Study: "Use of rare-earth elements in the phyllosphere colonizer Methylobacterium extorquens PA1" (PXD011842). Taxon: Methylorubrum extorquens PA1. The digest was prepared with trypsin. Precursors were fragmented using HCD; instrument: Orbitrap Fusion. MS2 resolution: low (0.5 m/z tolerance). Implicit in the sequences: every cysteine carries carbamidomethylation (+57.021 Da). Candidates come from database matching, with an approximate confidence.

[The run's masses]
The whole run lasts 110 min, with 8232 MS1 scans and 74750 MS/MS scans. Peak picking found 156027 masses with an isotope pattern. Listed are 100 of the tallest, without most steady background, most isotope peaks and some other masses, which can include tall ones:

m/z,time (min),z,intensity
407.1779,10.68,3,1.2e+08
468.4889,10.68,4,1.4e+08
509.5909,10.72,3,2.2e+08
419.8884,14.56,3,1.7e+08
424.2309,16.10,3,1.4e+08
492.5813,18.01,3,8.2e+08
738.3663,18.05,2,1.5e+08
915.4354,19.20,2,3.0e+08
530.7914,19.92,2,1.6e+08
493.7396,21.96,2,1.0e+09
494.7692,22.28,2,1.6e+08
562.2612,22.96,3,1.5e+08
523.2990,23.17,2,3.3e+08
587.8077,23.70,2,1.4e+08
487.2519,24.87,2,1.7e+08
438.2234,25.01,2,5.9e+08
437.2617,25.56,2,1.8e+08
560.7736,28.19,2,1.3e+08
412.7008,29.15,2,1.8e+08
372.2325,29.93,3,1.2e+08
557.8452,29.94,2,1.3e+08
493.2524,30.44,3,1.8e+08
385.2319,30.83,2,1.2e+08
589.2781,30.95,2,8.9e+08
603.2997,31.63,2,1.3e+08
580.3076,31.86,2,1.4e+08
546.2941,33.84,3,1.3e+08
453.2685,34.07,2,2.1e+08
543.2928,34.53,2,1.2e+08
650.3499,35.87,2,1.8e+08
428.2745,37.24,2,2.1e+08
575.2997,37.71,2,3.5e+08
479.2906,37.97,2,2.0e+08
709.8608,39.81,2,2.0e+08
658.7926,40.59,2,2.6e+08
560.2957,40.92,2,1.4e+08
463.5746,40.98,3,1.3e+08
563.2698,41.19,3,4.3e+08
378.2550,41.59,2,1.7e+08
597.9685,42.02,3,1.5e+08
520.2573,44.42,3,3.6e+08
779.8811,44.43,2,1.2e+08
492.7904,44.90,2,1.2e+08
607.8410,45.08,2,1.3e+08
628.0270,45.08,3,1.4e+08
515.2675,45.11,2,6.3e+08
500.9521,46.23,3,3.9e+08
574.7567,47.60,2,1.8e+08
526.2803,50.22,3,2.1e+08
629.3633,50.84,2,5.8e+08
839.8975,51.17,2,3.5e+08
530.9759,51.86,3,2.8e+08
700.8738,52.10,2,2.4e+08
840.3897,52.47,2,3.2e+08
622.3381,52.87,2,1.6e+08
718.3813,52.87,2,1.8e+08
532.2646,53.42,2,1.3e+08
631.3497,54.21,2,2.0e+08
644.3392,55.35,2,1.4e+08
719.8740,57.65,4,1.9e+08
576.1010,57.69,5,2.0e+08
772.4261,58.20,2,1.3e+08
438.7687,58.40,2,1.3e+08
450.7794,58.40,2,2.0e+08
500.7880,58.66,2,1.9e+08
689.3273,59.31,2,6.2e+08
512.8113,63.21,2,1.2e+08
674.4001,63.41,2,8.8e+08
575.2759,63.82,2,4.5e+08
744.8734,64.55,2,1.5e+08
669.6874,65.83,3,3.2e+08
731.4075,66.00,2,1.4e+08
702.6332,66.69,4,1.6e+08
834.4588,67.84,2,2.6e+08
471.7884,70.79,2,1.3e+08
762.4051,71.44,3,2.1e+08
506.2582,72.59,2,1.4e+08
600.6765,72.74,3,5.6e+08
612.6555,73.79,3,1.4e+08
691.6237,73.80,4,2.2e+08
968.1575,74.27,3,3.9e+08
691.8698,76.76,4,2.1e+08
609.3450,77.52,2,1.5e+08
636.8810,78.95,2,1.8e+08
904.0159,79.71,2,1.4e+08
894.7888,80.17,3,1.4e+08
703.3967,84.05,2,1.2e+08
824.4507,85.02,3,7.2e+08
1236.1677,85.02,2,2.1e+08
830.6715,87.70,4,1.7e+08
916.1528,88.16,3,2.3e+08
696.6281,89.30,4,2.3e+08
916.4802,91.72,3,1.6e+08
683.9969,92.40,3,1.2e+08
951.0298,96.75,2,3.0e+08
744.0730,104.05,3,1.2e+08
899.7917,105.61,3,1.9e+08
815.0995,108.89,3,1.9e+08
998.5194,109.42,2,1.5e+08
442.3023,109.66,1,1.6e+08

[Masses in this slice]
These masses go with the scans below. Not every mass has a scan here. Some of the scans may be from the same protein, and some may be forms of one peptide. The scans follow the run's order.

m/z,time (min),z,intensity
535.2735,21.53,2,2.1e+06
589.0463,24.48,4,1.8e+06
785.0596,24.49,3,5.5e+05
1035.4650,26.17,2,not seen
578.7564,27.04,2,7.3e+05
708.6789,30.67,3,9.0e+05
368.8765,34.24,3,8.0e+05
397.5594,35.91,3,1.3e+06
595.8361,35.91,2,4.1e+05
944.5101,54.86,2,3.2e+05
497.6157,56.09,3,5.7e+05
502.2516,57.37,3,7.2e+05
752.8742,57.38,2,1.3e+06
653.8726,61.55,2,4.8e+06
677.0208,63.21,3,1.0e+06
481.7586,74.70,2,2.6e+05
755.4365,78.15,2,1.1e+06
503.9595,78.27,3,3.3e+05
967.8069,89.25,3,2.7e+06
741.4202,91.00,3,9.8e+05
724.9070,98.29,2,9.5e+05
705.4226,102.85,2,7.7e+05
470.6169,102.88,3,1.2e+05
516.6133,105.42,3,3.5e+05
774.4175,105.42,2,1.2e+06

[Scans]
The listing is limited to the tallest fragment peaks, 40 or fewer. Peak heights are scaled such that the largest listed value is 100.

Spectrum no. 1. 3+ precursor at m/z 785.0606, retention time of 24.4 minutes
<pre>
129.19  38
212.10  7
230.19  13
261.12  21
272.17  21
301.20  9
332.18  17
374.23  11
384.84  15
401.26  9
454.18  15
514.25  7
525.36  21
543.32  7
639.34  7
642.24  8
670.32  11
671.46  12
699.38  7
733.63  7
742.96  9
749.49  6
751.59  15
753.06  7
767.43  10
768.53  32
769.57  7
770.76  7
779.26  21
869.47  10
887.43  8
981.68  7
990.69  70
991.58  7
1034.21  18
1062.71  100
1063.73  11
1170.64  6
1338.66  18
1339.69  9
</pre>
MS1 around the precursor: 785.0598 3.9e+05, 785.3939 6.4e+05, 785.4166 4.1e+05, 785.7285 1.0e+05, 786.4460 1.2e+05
Assigned peaks: y3 +PER at 401.26, y5 +AA at 543.32, y5^2 at 272.17, y7 +PQ at 768.53, y7^2 at 384.84, y8 +T at 869.47, y11 +GED at 1170.64, y13 +PA at 1338.66, y13^2 at 670.32, y19^2 at 990.69, y20^2 +S at 1034.21, y21^2 +G at 1062.71, y22^3 +K at 751.59, b2 +TK at 230.19, b4 +GS at 374.23, b9 at 887.43, b15^2 at 742.96, y5-H2O at 525.36, y19-H2O^2 at 981.68, b2-H2O at 212.10, b5-NH3 or y4-H2O at 454.18, y6 or b7 at 671.46, prec-H2O^3 at 779.26, y7 isotope at 769.57, y13 isotope at 1339.69
Sequence: TKGSPSITDKPAGEDTPQAAPER (99%)

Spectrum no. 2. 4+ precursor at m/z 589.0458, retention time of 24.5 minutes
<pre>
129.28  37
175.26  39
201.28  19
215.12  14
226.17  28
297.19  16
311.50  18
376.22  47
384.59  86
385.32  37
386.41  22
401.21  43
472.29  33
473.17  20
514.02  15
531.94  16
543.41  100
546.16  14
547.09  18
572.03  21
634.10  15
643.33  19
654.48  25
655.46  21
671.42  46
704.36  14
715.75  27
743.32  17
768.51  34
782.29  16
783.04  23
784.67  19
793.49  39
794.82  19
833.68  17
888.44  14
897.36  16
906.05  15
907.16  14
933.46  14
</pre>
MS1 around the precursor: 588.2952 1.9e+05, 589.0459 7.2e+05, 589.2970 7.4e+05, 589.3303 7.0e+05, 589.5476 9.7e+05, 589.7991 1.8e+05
Same neutral mass as scan 1, at another charge and at about the same time. Shared peaks include that scan's b15^2, y3, y5 and y7.
Assigned peaks: y1 +R at 175.26, y3 +PE at 401.21, y3^2 at 201.28, y4 +A at 472.29, y5 +A at 543.41, y7 +PQ at 768.51, b15^2 at 743.32, b16^2 +T at 793.49, b18^2 +PQ at 906.05, b16-H2O^2 at 784.67, b7-NH3 or y6-NH3 at 654.48, y6 or b7 at 671.42
Sequence: TKGSPSITDKPAGEDTPQAAPER (90%)

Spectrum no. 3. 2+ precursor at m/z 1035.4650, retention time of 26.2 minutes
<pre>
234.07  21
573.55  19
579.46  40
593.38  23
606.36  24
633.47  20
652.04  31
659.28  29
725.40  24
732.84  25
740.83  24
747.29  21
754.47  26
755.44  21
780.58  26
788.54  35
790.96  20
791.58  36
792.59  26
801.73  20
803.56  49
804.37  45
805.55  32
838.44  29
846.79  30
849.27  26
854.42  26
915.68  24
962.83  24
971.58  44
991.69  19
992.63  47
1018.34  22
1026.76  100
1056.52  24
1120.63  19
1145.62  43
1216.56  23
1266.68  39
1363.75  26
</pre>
Assigned peaks: y11 at 1145.62, y11^2 at 573.55, y12 +A at 1216.56, y13 +F at 1363.75, y14^2 +T at 732.84, b6 at 606.36, b8 +TF at 854.42, b12 at 1266.68, b15^2 +PSG at 754.47, y15-H2O^2 at 788.54, b11-H2O at 1120.63, prec-H2O^2 at 1026.76
Sequence: SGSMNETFAGRQPSGAEESK (99%)

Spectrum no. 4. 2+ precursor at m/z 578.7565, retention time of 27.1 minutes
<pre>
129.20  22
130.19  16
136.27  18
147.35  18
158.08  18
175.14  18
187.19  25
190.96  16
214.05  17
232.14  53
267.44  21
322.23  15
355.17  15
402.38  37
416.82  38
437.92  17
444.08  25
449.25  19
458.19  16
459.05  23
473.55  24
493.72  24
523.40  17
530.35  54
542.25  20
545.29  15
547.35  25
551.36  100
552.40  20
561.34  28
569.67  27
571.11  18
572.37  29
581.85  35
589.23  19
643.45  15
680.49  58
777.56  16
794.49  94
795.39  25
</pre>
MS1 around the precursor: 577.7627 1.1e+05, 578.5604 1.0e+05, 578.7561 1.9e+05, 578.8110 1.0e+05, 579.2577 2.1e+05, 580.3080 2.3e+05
Assigned peaks: y1 +R at 175.14, y5 at 551.36, y6 +E at 680.49, y7 +N at 794.49, y1-NH3 at 158.08, b6-NH3 at 589.23, b3-H2O or y2-H2O at 214.05, y2 or b3 at 232.14, prec-H2O^2 at 569.67, y5 isotope at 552.40, y7 isotope at 795.39
Sequence: SGSMNETFAGR (98%)

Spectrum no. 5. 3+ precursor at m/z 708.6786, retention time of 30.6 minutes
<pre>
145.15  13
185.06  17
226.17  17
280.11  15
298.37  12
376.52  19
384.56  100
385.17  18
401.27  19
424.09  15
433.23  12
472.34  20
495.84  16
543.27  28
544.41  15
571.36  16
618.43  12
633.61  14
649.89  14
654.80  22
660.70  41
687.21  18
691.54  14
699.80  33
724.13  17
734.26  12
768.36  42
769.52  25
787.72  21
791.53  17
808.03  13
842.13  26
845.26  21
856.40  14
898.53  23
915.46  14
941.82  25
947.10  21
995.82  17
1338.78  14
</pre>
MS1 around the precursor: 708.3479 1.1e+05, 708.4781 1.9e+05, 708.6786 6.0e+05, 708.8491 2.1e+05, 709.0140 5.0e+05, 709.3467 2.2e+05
Against scan 2, the neutral mass is about 229.14 Da lighter. Recurring here: that scan's y3, y4 and y7.
Assigned peaks: y3 +PER at 401.27, y4 +A at 472.34, y7 +PQA at 768.36, y7^2 at 384.56, y14^2 at 734.26, y16^2 +TD at 842.13, y17^2 +I at 898.53, y18^2 +S at 941.82, y19^3 +P at 660.70, b2 +GS at 145.15, y5 or b6 at 543.27, y15^2 or b16^2 at 791.53, y7 isotope at 769.52
Sequence: GSPSITDKPAGEDTPQAAPER (99%)

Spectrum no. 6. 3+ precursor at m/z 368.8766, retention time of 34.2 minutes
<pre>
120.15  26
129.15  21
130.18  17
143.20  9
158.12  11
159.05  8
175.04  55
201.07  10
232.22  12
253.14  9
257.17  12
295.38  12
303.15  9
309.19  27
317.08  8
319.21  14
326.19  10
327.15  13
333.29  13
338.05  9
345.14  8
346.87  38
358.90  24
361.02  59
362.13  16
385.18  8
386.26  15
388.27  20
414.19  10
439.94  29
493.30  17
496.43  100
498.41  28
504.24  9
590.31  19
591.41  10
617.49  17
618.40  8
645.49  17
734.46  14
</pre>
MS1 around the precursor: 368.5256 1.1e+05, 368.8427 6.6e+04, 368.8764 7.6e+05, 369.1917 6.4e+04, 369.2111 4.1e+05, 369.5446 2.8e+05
Assigned peaks: y1 +R at 175.04, y3 +GE at 361.02, y7^2 at 439.94, y8^2 +L at 496.43, b4 at 498.41, b5 +F at 645.49, y1-NH3 at 158.12, immonium F at 120.15, y3 isotope at 362.13
Sequence: ILRDFVGER (95%)

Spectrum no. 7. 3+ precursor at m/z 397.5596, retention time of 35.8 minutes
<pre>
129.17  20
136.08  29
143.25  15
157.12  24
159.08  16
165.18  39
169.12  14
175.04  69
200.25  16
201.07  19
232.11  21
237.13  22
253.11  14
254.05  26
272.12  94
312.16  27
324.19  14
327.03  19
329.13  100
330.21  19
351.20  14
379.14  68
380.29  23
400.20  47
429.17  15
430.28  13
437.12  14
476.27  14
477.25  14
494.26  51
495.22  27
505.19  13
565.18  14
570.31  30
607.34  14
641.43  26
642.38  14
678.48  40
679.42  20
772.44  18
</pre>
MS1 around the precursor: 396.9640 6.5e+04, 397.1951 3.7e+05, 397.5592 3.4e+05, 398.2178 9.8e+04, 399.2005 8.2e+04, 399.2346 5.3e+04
Assigned peaks: y1 +R at 175.04, y2 +G at 232.11, y3 +P at 329.13, y3^2 at 165.18, y4 +A at 400.20, y6 +GI at 570.31, y7 +A at 641.43, b4 at 437.12, y3-NH3 at 312.16, a3 at 272.12, a2 or y1-H2O at 157.12, y7 isotope at 642.38
Sequence: LADHLAGIAPGR (99%)

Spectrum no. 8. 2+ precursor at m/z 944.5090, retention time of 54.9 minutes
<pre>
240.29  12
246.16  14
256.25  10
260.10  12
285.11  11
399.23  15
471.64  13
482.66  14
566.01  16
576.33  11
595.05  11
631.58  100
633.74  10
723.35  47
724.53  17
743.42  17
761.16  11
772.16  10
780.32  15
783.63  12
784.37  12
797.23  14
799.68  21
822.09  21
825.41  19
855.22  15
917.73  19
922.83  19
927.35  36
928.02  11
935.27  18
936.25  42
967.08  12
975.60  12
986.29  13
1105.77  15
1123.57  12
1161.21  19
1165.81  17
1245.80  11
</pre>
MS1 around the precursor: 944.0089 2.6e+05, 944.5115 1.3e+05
Assigned peaks: y2 +AR at 246.16, y6 at 723.35, y10 at 1105.77, y11^2 +R at 631.58, b3 +AAI at 256.25, b15^2 or y14-H2O^2 at 772.16, prec-H2O^2 at 935.27, y6 isotope at 724.53
Sequence: AAIAAIDRPGLDYTNVAR isolated at M+1 (75%)

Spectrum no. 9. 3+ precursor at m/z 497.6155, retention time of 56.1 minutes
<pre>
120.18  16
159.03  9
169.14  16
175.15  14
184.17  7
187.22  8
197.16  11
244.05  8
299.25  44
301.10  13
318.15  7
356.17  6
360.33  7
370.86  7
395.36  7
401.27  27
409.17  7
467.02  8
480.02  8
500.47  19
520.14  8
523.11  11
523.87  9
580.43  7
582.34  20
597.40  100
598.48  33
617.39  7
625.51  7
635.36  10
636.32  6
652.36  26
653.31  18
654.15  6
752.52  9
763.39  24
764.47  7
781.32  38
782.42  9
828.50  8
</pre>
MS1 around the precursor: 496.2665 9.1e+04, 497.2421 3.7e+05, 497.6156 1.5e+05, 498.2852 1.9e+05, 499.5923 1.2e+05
Assigned peaks: y1 +R at 175.15, y3 +LL at 401.27, y4 +V at 500.47, y5 +P at 597.40, y5^2 at 299.25, b7 at 781.32, y5-NH3 at 580.43, b6-H2O^2 at 318.15, y5 isotope at 598.48, b7 isotope at 782.42
Sequence: EVTHADQLPVLLR (99%)

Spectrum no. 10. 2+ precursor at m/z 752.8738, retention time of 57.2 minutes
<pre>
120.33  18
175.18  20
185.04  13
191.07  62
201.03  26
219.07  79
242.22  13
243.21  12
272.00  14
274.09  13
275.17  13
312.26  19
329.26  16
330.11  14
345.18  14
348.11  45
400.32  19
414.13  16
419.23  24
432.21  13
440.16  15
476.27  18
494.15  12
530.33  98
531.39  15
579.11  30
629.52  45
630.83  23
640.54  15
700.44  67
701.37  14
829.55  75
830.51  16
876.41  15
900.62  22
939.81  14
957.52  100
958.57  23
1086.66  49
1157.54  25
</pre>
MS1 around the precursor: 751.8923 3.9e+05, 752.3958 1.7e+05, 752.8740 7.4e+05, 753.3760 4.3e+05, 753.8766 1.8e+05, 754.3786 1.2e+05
Assigned peaks: y1 +R at 175.18, y2 +V at 274.09, y3 +A at 345.18, y5 +AN at 530.33, y6 +V at 629.52, y7 +A at 700.44, y8 +E at 829.55, y9 +A at 900.62, y10 +G at 957.52, y11 +E at 1086.66, y12 +A at 1157.54, b2 +AF at 219.07, b3 +E at 348.11, b4 +A at 419.23, b9 at 876.41, b2-H2O at 201.03, a2 at 191.07, immonium F at 120.33, y5 isotope at 531.39, y7 isotope at 701.37, y8 isotope at 830.51, y10 isotope at 958.57
Sequence: AFEAEGAEAVANAVR (99%)

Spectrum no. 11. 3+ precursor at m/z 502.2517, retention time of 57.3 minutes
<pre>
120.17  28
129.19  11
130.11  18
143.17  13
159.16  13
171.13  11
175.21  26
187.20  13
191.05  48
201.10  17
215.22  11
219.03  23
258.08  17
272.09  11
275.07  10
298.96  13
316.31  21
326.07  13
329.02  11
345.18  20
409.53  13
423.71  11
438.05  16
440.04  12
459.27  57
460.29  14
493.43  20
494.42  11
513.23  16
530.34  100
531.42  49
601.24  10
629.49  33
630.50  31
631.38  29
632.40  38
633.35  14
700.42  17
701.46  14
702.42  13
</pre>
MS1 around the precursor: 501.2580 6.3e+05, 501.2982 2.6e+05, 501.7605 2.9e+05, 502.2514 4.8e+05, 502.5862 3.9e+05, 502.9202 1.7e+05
The same neutral mass as scan 10, at another charge and at about the same time. Recurring here: that scan's b2, y1, y3, y5, y6 and y7.
Assigned peaks: y1 +R at 175.21, y3 +AV at 345.18, y4 +N at 459.27, y5 +A at 530.34, y6 +V at 629.49, y7 +A at 700.42, b2 +AF at 219.03, b2-H2O at 201.10, a2 at 191.05, immonium F at 120.17, y4 isotope at 460.29
Sequence: AFEAEGAEAVANAVR (99%)

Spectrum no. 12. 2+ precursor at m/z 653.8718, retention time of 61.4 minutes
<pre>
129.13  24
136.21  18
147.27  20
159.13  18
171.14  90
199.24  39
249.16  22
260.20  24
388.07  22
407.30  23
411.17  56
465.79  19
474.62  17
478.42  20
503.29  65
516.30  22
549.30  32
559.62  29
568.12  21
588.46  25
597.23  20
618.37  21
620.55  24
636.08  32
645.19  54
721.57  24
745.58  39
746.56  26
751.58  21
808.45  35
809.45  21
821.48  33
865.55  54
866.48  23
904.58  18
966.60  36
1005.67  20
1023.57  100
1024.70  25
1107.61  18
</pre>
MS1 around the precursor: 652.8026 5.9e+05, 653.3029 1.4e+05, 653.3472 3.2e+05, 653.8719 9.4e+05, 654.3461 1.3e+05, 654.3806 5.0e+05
Assigned peaks: y1 +K at 147.27, y2 +I at 260.20, y3 +F at 407.30, y4 +A at 478.42, y5 +A at 549.30, y6 +A at 620.55, y7 +T at 721.57, y8 +S at 808.45, y9 +G at 865.55, y10 +T at 966.60, y11 +G at 1023.57, b2 +LG at 171.14, y1-H2O at 129.13, y11-H2O at 1005.67, y13-H2O^2 at 588.46, prec-H2O^2 at 645.19, y8 isotope at 809.45, y9 isotope at 866.48, y11 isotope at 1024.70
Sequence: LGIGTGSTAAAFIK (99%)

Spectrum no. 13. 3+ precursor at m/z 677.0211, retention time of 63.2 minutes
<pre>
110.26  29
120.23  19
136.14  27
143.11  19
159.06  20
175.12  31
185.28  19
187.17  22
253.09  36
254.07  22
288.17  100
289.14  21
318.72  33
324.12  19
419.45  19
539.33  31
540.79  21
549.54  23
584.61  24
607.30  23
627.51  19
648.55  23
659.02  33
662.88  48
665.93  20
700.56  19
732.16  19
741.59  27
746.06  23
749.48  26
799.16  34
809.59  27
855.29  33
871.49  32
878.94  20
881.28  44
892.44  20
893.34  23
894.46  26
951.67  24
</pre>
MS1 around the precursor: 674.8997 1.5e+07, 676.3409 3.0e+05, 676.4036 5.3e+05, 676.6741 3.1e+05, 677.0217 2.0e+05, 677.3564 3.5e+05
Assigned peaks: y1 +R at 175.12, y2 +L at 288.17, y6 at 700.56, y7^2 +H at 419.45, y8 +G at 894.46, y9 +G at 951.67, y11^2 +TD at 584.61, y14^2 +PLL at 746.06, b2 +HD at 253.09, b3 +A at 324.12, b6 +SGA at 539.33, b7^2 +P at 318.72, b8 +L at 749.48, b18^2 at 871.49
Sequence: HDASGAPLLTDGGHAILDLR (99%)

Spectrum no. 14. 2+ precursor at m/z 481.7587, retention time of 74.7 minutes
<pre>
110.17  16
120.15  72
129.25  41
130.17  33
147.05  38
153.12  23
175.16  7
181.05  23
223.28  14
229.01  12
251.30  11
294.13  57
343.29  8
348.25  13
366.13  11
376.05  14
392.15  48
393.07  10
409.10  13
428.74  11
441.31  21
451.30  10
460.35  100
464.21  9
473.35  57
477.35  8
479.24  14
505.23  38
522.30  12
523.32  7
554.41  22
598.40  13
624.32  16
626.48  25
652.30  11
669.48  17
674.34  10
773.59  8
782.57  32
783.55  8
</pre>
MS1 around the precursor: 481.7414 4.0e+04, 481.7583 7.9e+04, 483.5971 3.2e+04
Assigned peaks: y1 +K at 147.05, y3 +FF at 441.31, y4 +L at 554.41, y6 +LD at 782.57, y6^2 at 392.15, b1 +(carb)-H at 181.05, b3 +LD at 409.10, b4 +L at 522.30, y1-H2O at 129.25, a1 at 153.12, y2 or b2 at 294.13, y5-NH3 or b5-NH3 at 652.30, y5 or b5 at 669.48, immonium H at 110.17, immonium F at 120.15, y6 isotope at 783.55
Sequence: (carb)-HLDLFFK (85%)

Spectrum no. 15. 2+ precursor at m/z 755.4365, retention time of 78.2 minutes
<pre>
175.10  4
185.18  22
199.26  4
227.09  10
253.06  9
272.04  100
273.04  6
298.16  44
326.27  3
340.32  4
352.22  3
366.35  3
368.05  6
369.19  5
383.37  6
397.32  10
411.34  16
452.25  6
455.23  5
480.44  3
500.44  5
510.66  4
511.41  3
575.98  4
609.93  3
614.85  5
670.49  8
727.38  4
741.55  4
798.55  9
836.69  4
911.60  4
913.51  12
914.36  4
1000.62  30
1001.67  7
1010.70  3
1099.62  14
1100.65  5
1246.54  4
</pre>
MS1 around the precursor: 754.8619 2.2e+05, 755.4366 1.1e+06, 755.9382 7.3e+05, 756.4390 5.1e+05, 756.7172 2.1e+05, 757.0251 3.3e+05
Assigned peaks: y1 +R at 175.10, y2 +P at 272.04, y4 +ID at 500.44, y6 +AV at 670.49, y8 +GA at 798.55, y9 +D at 913.51, y10 +S at 1000.62, y11 +V at 1099.62, b2 +AL at 185.18, b3 +L at 298.16, b4 +L at 411.34, b5 +V at 510.66, b10 at 911.60, b11 +V at 1010.70, a4 at 383.37, y9 isotope at 914.36, y10 isotope at 1001.67, y11 isotope at 1100.65
Sequence: ALLLVSDGAAVIDPR (99%)

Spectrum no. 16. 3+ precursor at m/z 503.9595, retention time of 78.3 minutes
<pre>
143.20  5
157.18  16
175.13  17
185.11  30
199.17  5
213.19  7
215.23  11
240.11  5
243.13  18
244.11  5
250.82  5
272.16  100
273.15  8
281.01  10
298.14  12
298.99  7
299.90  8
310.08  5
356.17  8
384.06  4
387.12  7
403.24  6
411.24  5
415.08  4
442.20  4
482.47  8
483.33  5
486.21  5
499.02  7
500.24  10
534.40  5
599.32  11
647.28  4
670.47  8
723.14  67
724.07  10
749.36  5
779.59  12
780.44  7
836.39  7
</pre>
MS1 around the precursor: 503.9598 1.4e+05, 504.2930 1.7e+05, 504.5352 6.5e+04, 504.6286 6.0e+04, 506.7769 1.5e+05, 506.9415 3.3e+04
The same neutral mass as scan 15, at another charge and at about the same time. Recurring here: that scan's b2, b3, b4, y1, y2, y4 and y6.
Assigned peaks: y1 +R at 175.13, y2 +P at 272.16, y3 +D at 387.12, y4 +I at 500.24, y4^2 at 250.82, y5 +V at 599.32, y6 +A at 670.47, b2 +AL at 185.11, b3 +L at 298.14, b4 +L at 411.24
Sequence: ALLLVSDGAAVIDPR (99%)

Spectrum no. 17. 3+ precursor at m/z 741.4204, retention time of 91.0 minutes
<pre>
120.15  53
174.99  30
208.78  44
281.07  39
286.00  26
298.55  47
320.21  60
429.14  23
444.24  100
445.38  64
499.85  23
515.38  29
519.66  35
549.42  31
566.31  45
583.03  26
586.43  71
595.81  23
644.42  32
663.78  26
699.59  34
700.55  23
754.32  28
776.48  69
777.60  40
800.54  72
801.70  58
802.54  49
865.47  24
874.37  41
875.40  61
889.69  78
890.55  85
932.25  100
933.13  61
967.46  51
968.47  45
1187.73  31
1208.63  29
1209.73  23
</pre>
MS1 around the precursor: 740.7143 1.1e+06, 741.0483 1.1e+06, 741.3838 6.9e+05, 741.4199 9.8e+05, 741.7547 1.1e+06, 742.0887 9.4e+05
Assigned peaks: y4 at 444.24, y5 +A at 515.38, y6 +A at 586.43, y7 +I at 699.59, y8 +T at 800.54, b5 at 566.31, b7 +PL at 776.48, b11 at 1208.63, b11-H2O^2 at 595.81, b8 or b17^2 at 889.69, immonium F at 120.15, b7 isotope at 777.60, b11 isotope at 1209.73
Sequence: HVITDPLLFGDLTTIAAPTVK (99%)

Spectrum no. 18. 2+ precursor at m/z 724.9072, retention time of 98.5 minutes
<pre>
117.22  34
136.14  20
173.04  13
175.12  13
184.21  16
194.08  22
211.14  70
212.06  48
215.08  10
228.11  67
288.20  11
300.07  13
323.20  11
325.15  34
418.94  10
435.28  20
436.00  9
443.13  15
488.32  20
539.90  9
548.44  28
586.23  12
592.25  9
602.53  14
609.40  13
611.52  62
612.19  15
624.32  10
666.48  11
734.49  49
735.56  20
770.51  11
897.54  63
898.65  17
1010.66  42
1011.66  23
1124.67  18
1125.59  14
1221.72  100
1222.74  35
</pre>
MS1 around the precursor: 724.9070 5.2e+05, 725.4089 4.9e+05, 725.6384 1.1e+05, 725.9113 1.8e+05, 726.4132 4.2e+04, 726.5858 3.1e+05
Assigned peaks: y1 +R at 175.12, y2 +L at 288.20, y3 +F at 435.28, y4 +L at 548.44, y5 +W at 734.49, y6 +Y at 897.54, y7 +L at 1010.66, y8 +N at 1124.67, y9 +P at 1221.72, y9^2 at 611.52, b2 +VQ at 228.11, b3 +P at 325.15, b2-NH3 at 211.14, immonium Y at 136.14, y5 isotope at 735.56, y6 isotope at 898.65, y7 isotope at 1011.66, y8 isotope at 1125.59, y9 isotope at 1222.74
Sequence: VQPNLYWLFLR (99%)

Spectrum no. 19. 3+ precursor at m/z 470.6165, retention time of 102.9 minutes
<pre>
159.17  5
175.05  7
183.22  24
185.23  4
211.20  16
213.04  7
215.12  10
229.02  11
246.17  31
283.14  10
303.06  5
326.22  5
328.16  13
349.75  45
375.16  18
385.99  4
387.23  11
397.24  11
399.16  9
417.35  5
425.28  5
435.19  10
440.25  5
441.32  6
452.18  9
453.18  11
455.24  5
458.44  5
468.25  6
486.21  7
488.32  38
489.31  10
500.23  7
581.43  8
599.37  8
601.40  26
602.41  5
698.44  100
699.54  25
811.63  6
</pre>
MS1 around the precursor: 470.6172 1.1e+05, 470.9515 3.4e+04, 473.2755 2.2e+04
Assigned peaks: y1 +R at 175.05, y2 +A at 246.17, y3 +E at 375.16, y4 +L at 488.32, y5 +L at 601.40, y6 +P at 698.44, y6^2 at 349.75, y7 +L at 811.63, b2 +AS at 159.17, b4 +LD at 387.23, b5 +V at 486.21, b6 +L at 599.37, b5-H2O at 468.25, b6-H2O at 581.43, y4 isotope at 489.31, y5 isotope at 602.41, y6 isotope at 699.54
Sequence: ASLDVLLPLLEAR (99%)

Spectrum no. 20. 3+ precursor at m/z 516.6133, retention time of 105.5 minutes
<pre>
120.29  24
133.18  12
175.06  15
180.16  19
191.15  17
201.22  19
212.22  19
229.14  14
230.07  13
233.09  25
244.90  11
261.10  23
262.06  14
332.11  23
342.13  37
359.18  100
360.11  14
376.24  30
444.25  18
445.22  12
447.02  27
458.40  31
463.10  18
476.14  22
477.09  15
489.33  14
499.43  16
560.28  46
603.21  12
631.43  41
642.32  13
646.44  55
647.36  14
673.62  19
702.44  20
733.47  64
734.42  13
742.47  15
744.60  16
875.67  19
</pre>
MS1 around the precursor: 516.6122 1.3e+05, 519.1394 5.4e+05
Assigned peaks: y1 +R at 175.06, y3 +PS at 359.18, y4 +V at 458.40, y6 +MG at 646.44, y7 +S at 733.47, y9 +AA at 875.67, b2 +ID at 229.14, b3 +F at 376.24, b4 +L at 489.33, b5 +A at 560.28, b6 +L at 673.62, b7 +A at 744.60, a2 at 201.22, immonium F at 120.29, y3 isotope at 360.11, y6 isotope at 647.36, y7 isotope at 734.42
Sequence: IDFLALAASMGVPSR (99%)

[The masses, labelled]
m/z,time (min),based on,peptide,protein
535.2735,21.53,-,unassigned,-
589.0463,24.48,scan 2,TKGSPSITDKPAGEDTPQAAPER,mxaC
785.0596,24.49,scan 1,TKGSPSITDKPAGEDTPQAAPER,mxaC
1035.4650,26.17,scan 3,SGSMNETFAGRQPSGAEESK,mxaC
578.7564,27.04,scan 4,SGSMNETFAGR,mxaC
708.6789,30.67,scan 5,GSPSITDKPAGEDTPQAAPER,mxaC
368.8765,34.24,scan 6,ILRDFVGER,mxaC
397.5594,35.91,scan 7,LADHLAGIAPGR,"Decarboxylase, Thiamine pyrophosphate-requiring (A0A2N9ARM2)"
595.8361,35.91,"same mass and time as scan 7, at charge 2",LADHLAGIAPGR,"Decarboxylase, Thiamine pyrophosphate-requiring (A0A2N9ARM2)"
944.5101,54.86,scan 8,AAIAAIDRPGLDYTNVAR isolated at M+1 (uncertain),"mxaC, if the peptide is right"
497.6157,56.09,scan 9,EVTHADQLPVLLR,"Decarboxylase, Thiamine pyrophosphate-requiring (A0A2N9ARM2)"
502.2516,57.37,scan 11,AFEAEGAEAVANAVR,mxaC
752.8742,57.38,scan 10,AFEAEGAEAVANAVR,mxaC
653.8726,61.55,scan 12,LGIGTGSTAAAFIK,rpiA
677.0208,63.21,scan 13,HDASGAPLLTDGGHAILDLR,rpiA
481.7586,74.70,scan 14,(carb)-HLDLFFK,mxaC
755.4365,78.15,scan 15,ALLLVSDGAAVIDPR,mxaC
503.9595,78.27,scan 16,ALLLVSDGAAVIDPR,mxaC
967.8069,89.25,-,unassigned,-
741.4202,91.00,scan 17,HVITDPLLFGDLTTIAAPTVK,"Decarboxylase, Thiamine pyrophosphate-requiring (A0A2N9ARM2)"
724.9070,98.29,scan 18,VQPNLYWLFLR,mxaC
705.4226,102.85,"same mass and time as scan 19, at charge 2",ASLDVLLPLLEAR,"Decarboxylase, Thiamine pyrophosphate-requiring (A0A2N9ARM2)"
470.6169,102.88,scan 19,ASLDVLLPLLEAR,"Decarboxylase, Thiamine pyrophosphate-requiring (A0A2N9ARM2)"
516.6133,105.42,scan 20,IDFLALAASMGVPSR,"Decarboxylase, Thiamine pyrophosphate-requiring (A0A2N9ARM2)"
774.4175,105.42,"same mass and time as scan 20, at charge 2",IDFLALAASMGVPSR,"Decarboxylase, Thiamine pyrophosphate-requiring (A0A2N9ARM2)"

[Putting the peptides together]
- Scans 1, 2, 3, 4, 5, 6, 10, 11, 14, 15, 16 and 18: 9 peptides of MxaC protein (mxaC, A0A2N9AKN3, Methylorubrum extorquens). These scans cover residues 96-115, 122-130, 195-209, 221-261 and 269-283 of its 355 residues. Scan 8 may belong here too.
- Scans 7, 9, 17, 19 and 20: 5 peptides of Decarboxylase, Thiamine pyrophosphate-requiring (TK0001_3364, A0A2N9ARM2, Methylorubrum extorquens). These scans cover residues 156-176, 180-192, 241-252, 371-383 and 558-572 of its 603 residues.
- Scans 12 and 13: 2 peptides of Ribose-5-phosphate isomerase A (rpiA, A9W537, Methylorubrum extorquens). These scans cover residues 24-37 and 166-185 of its 236 residues.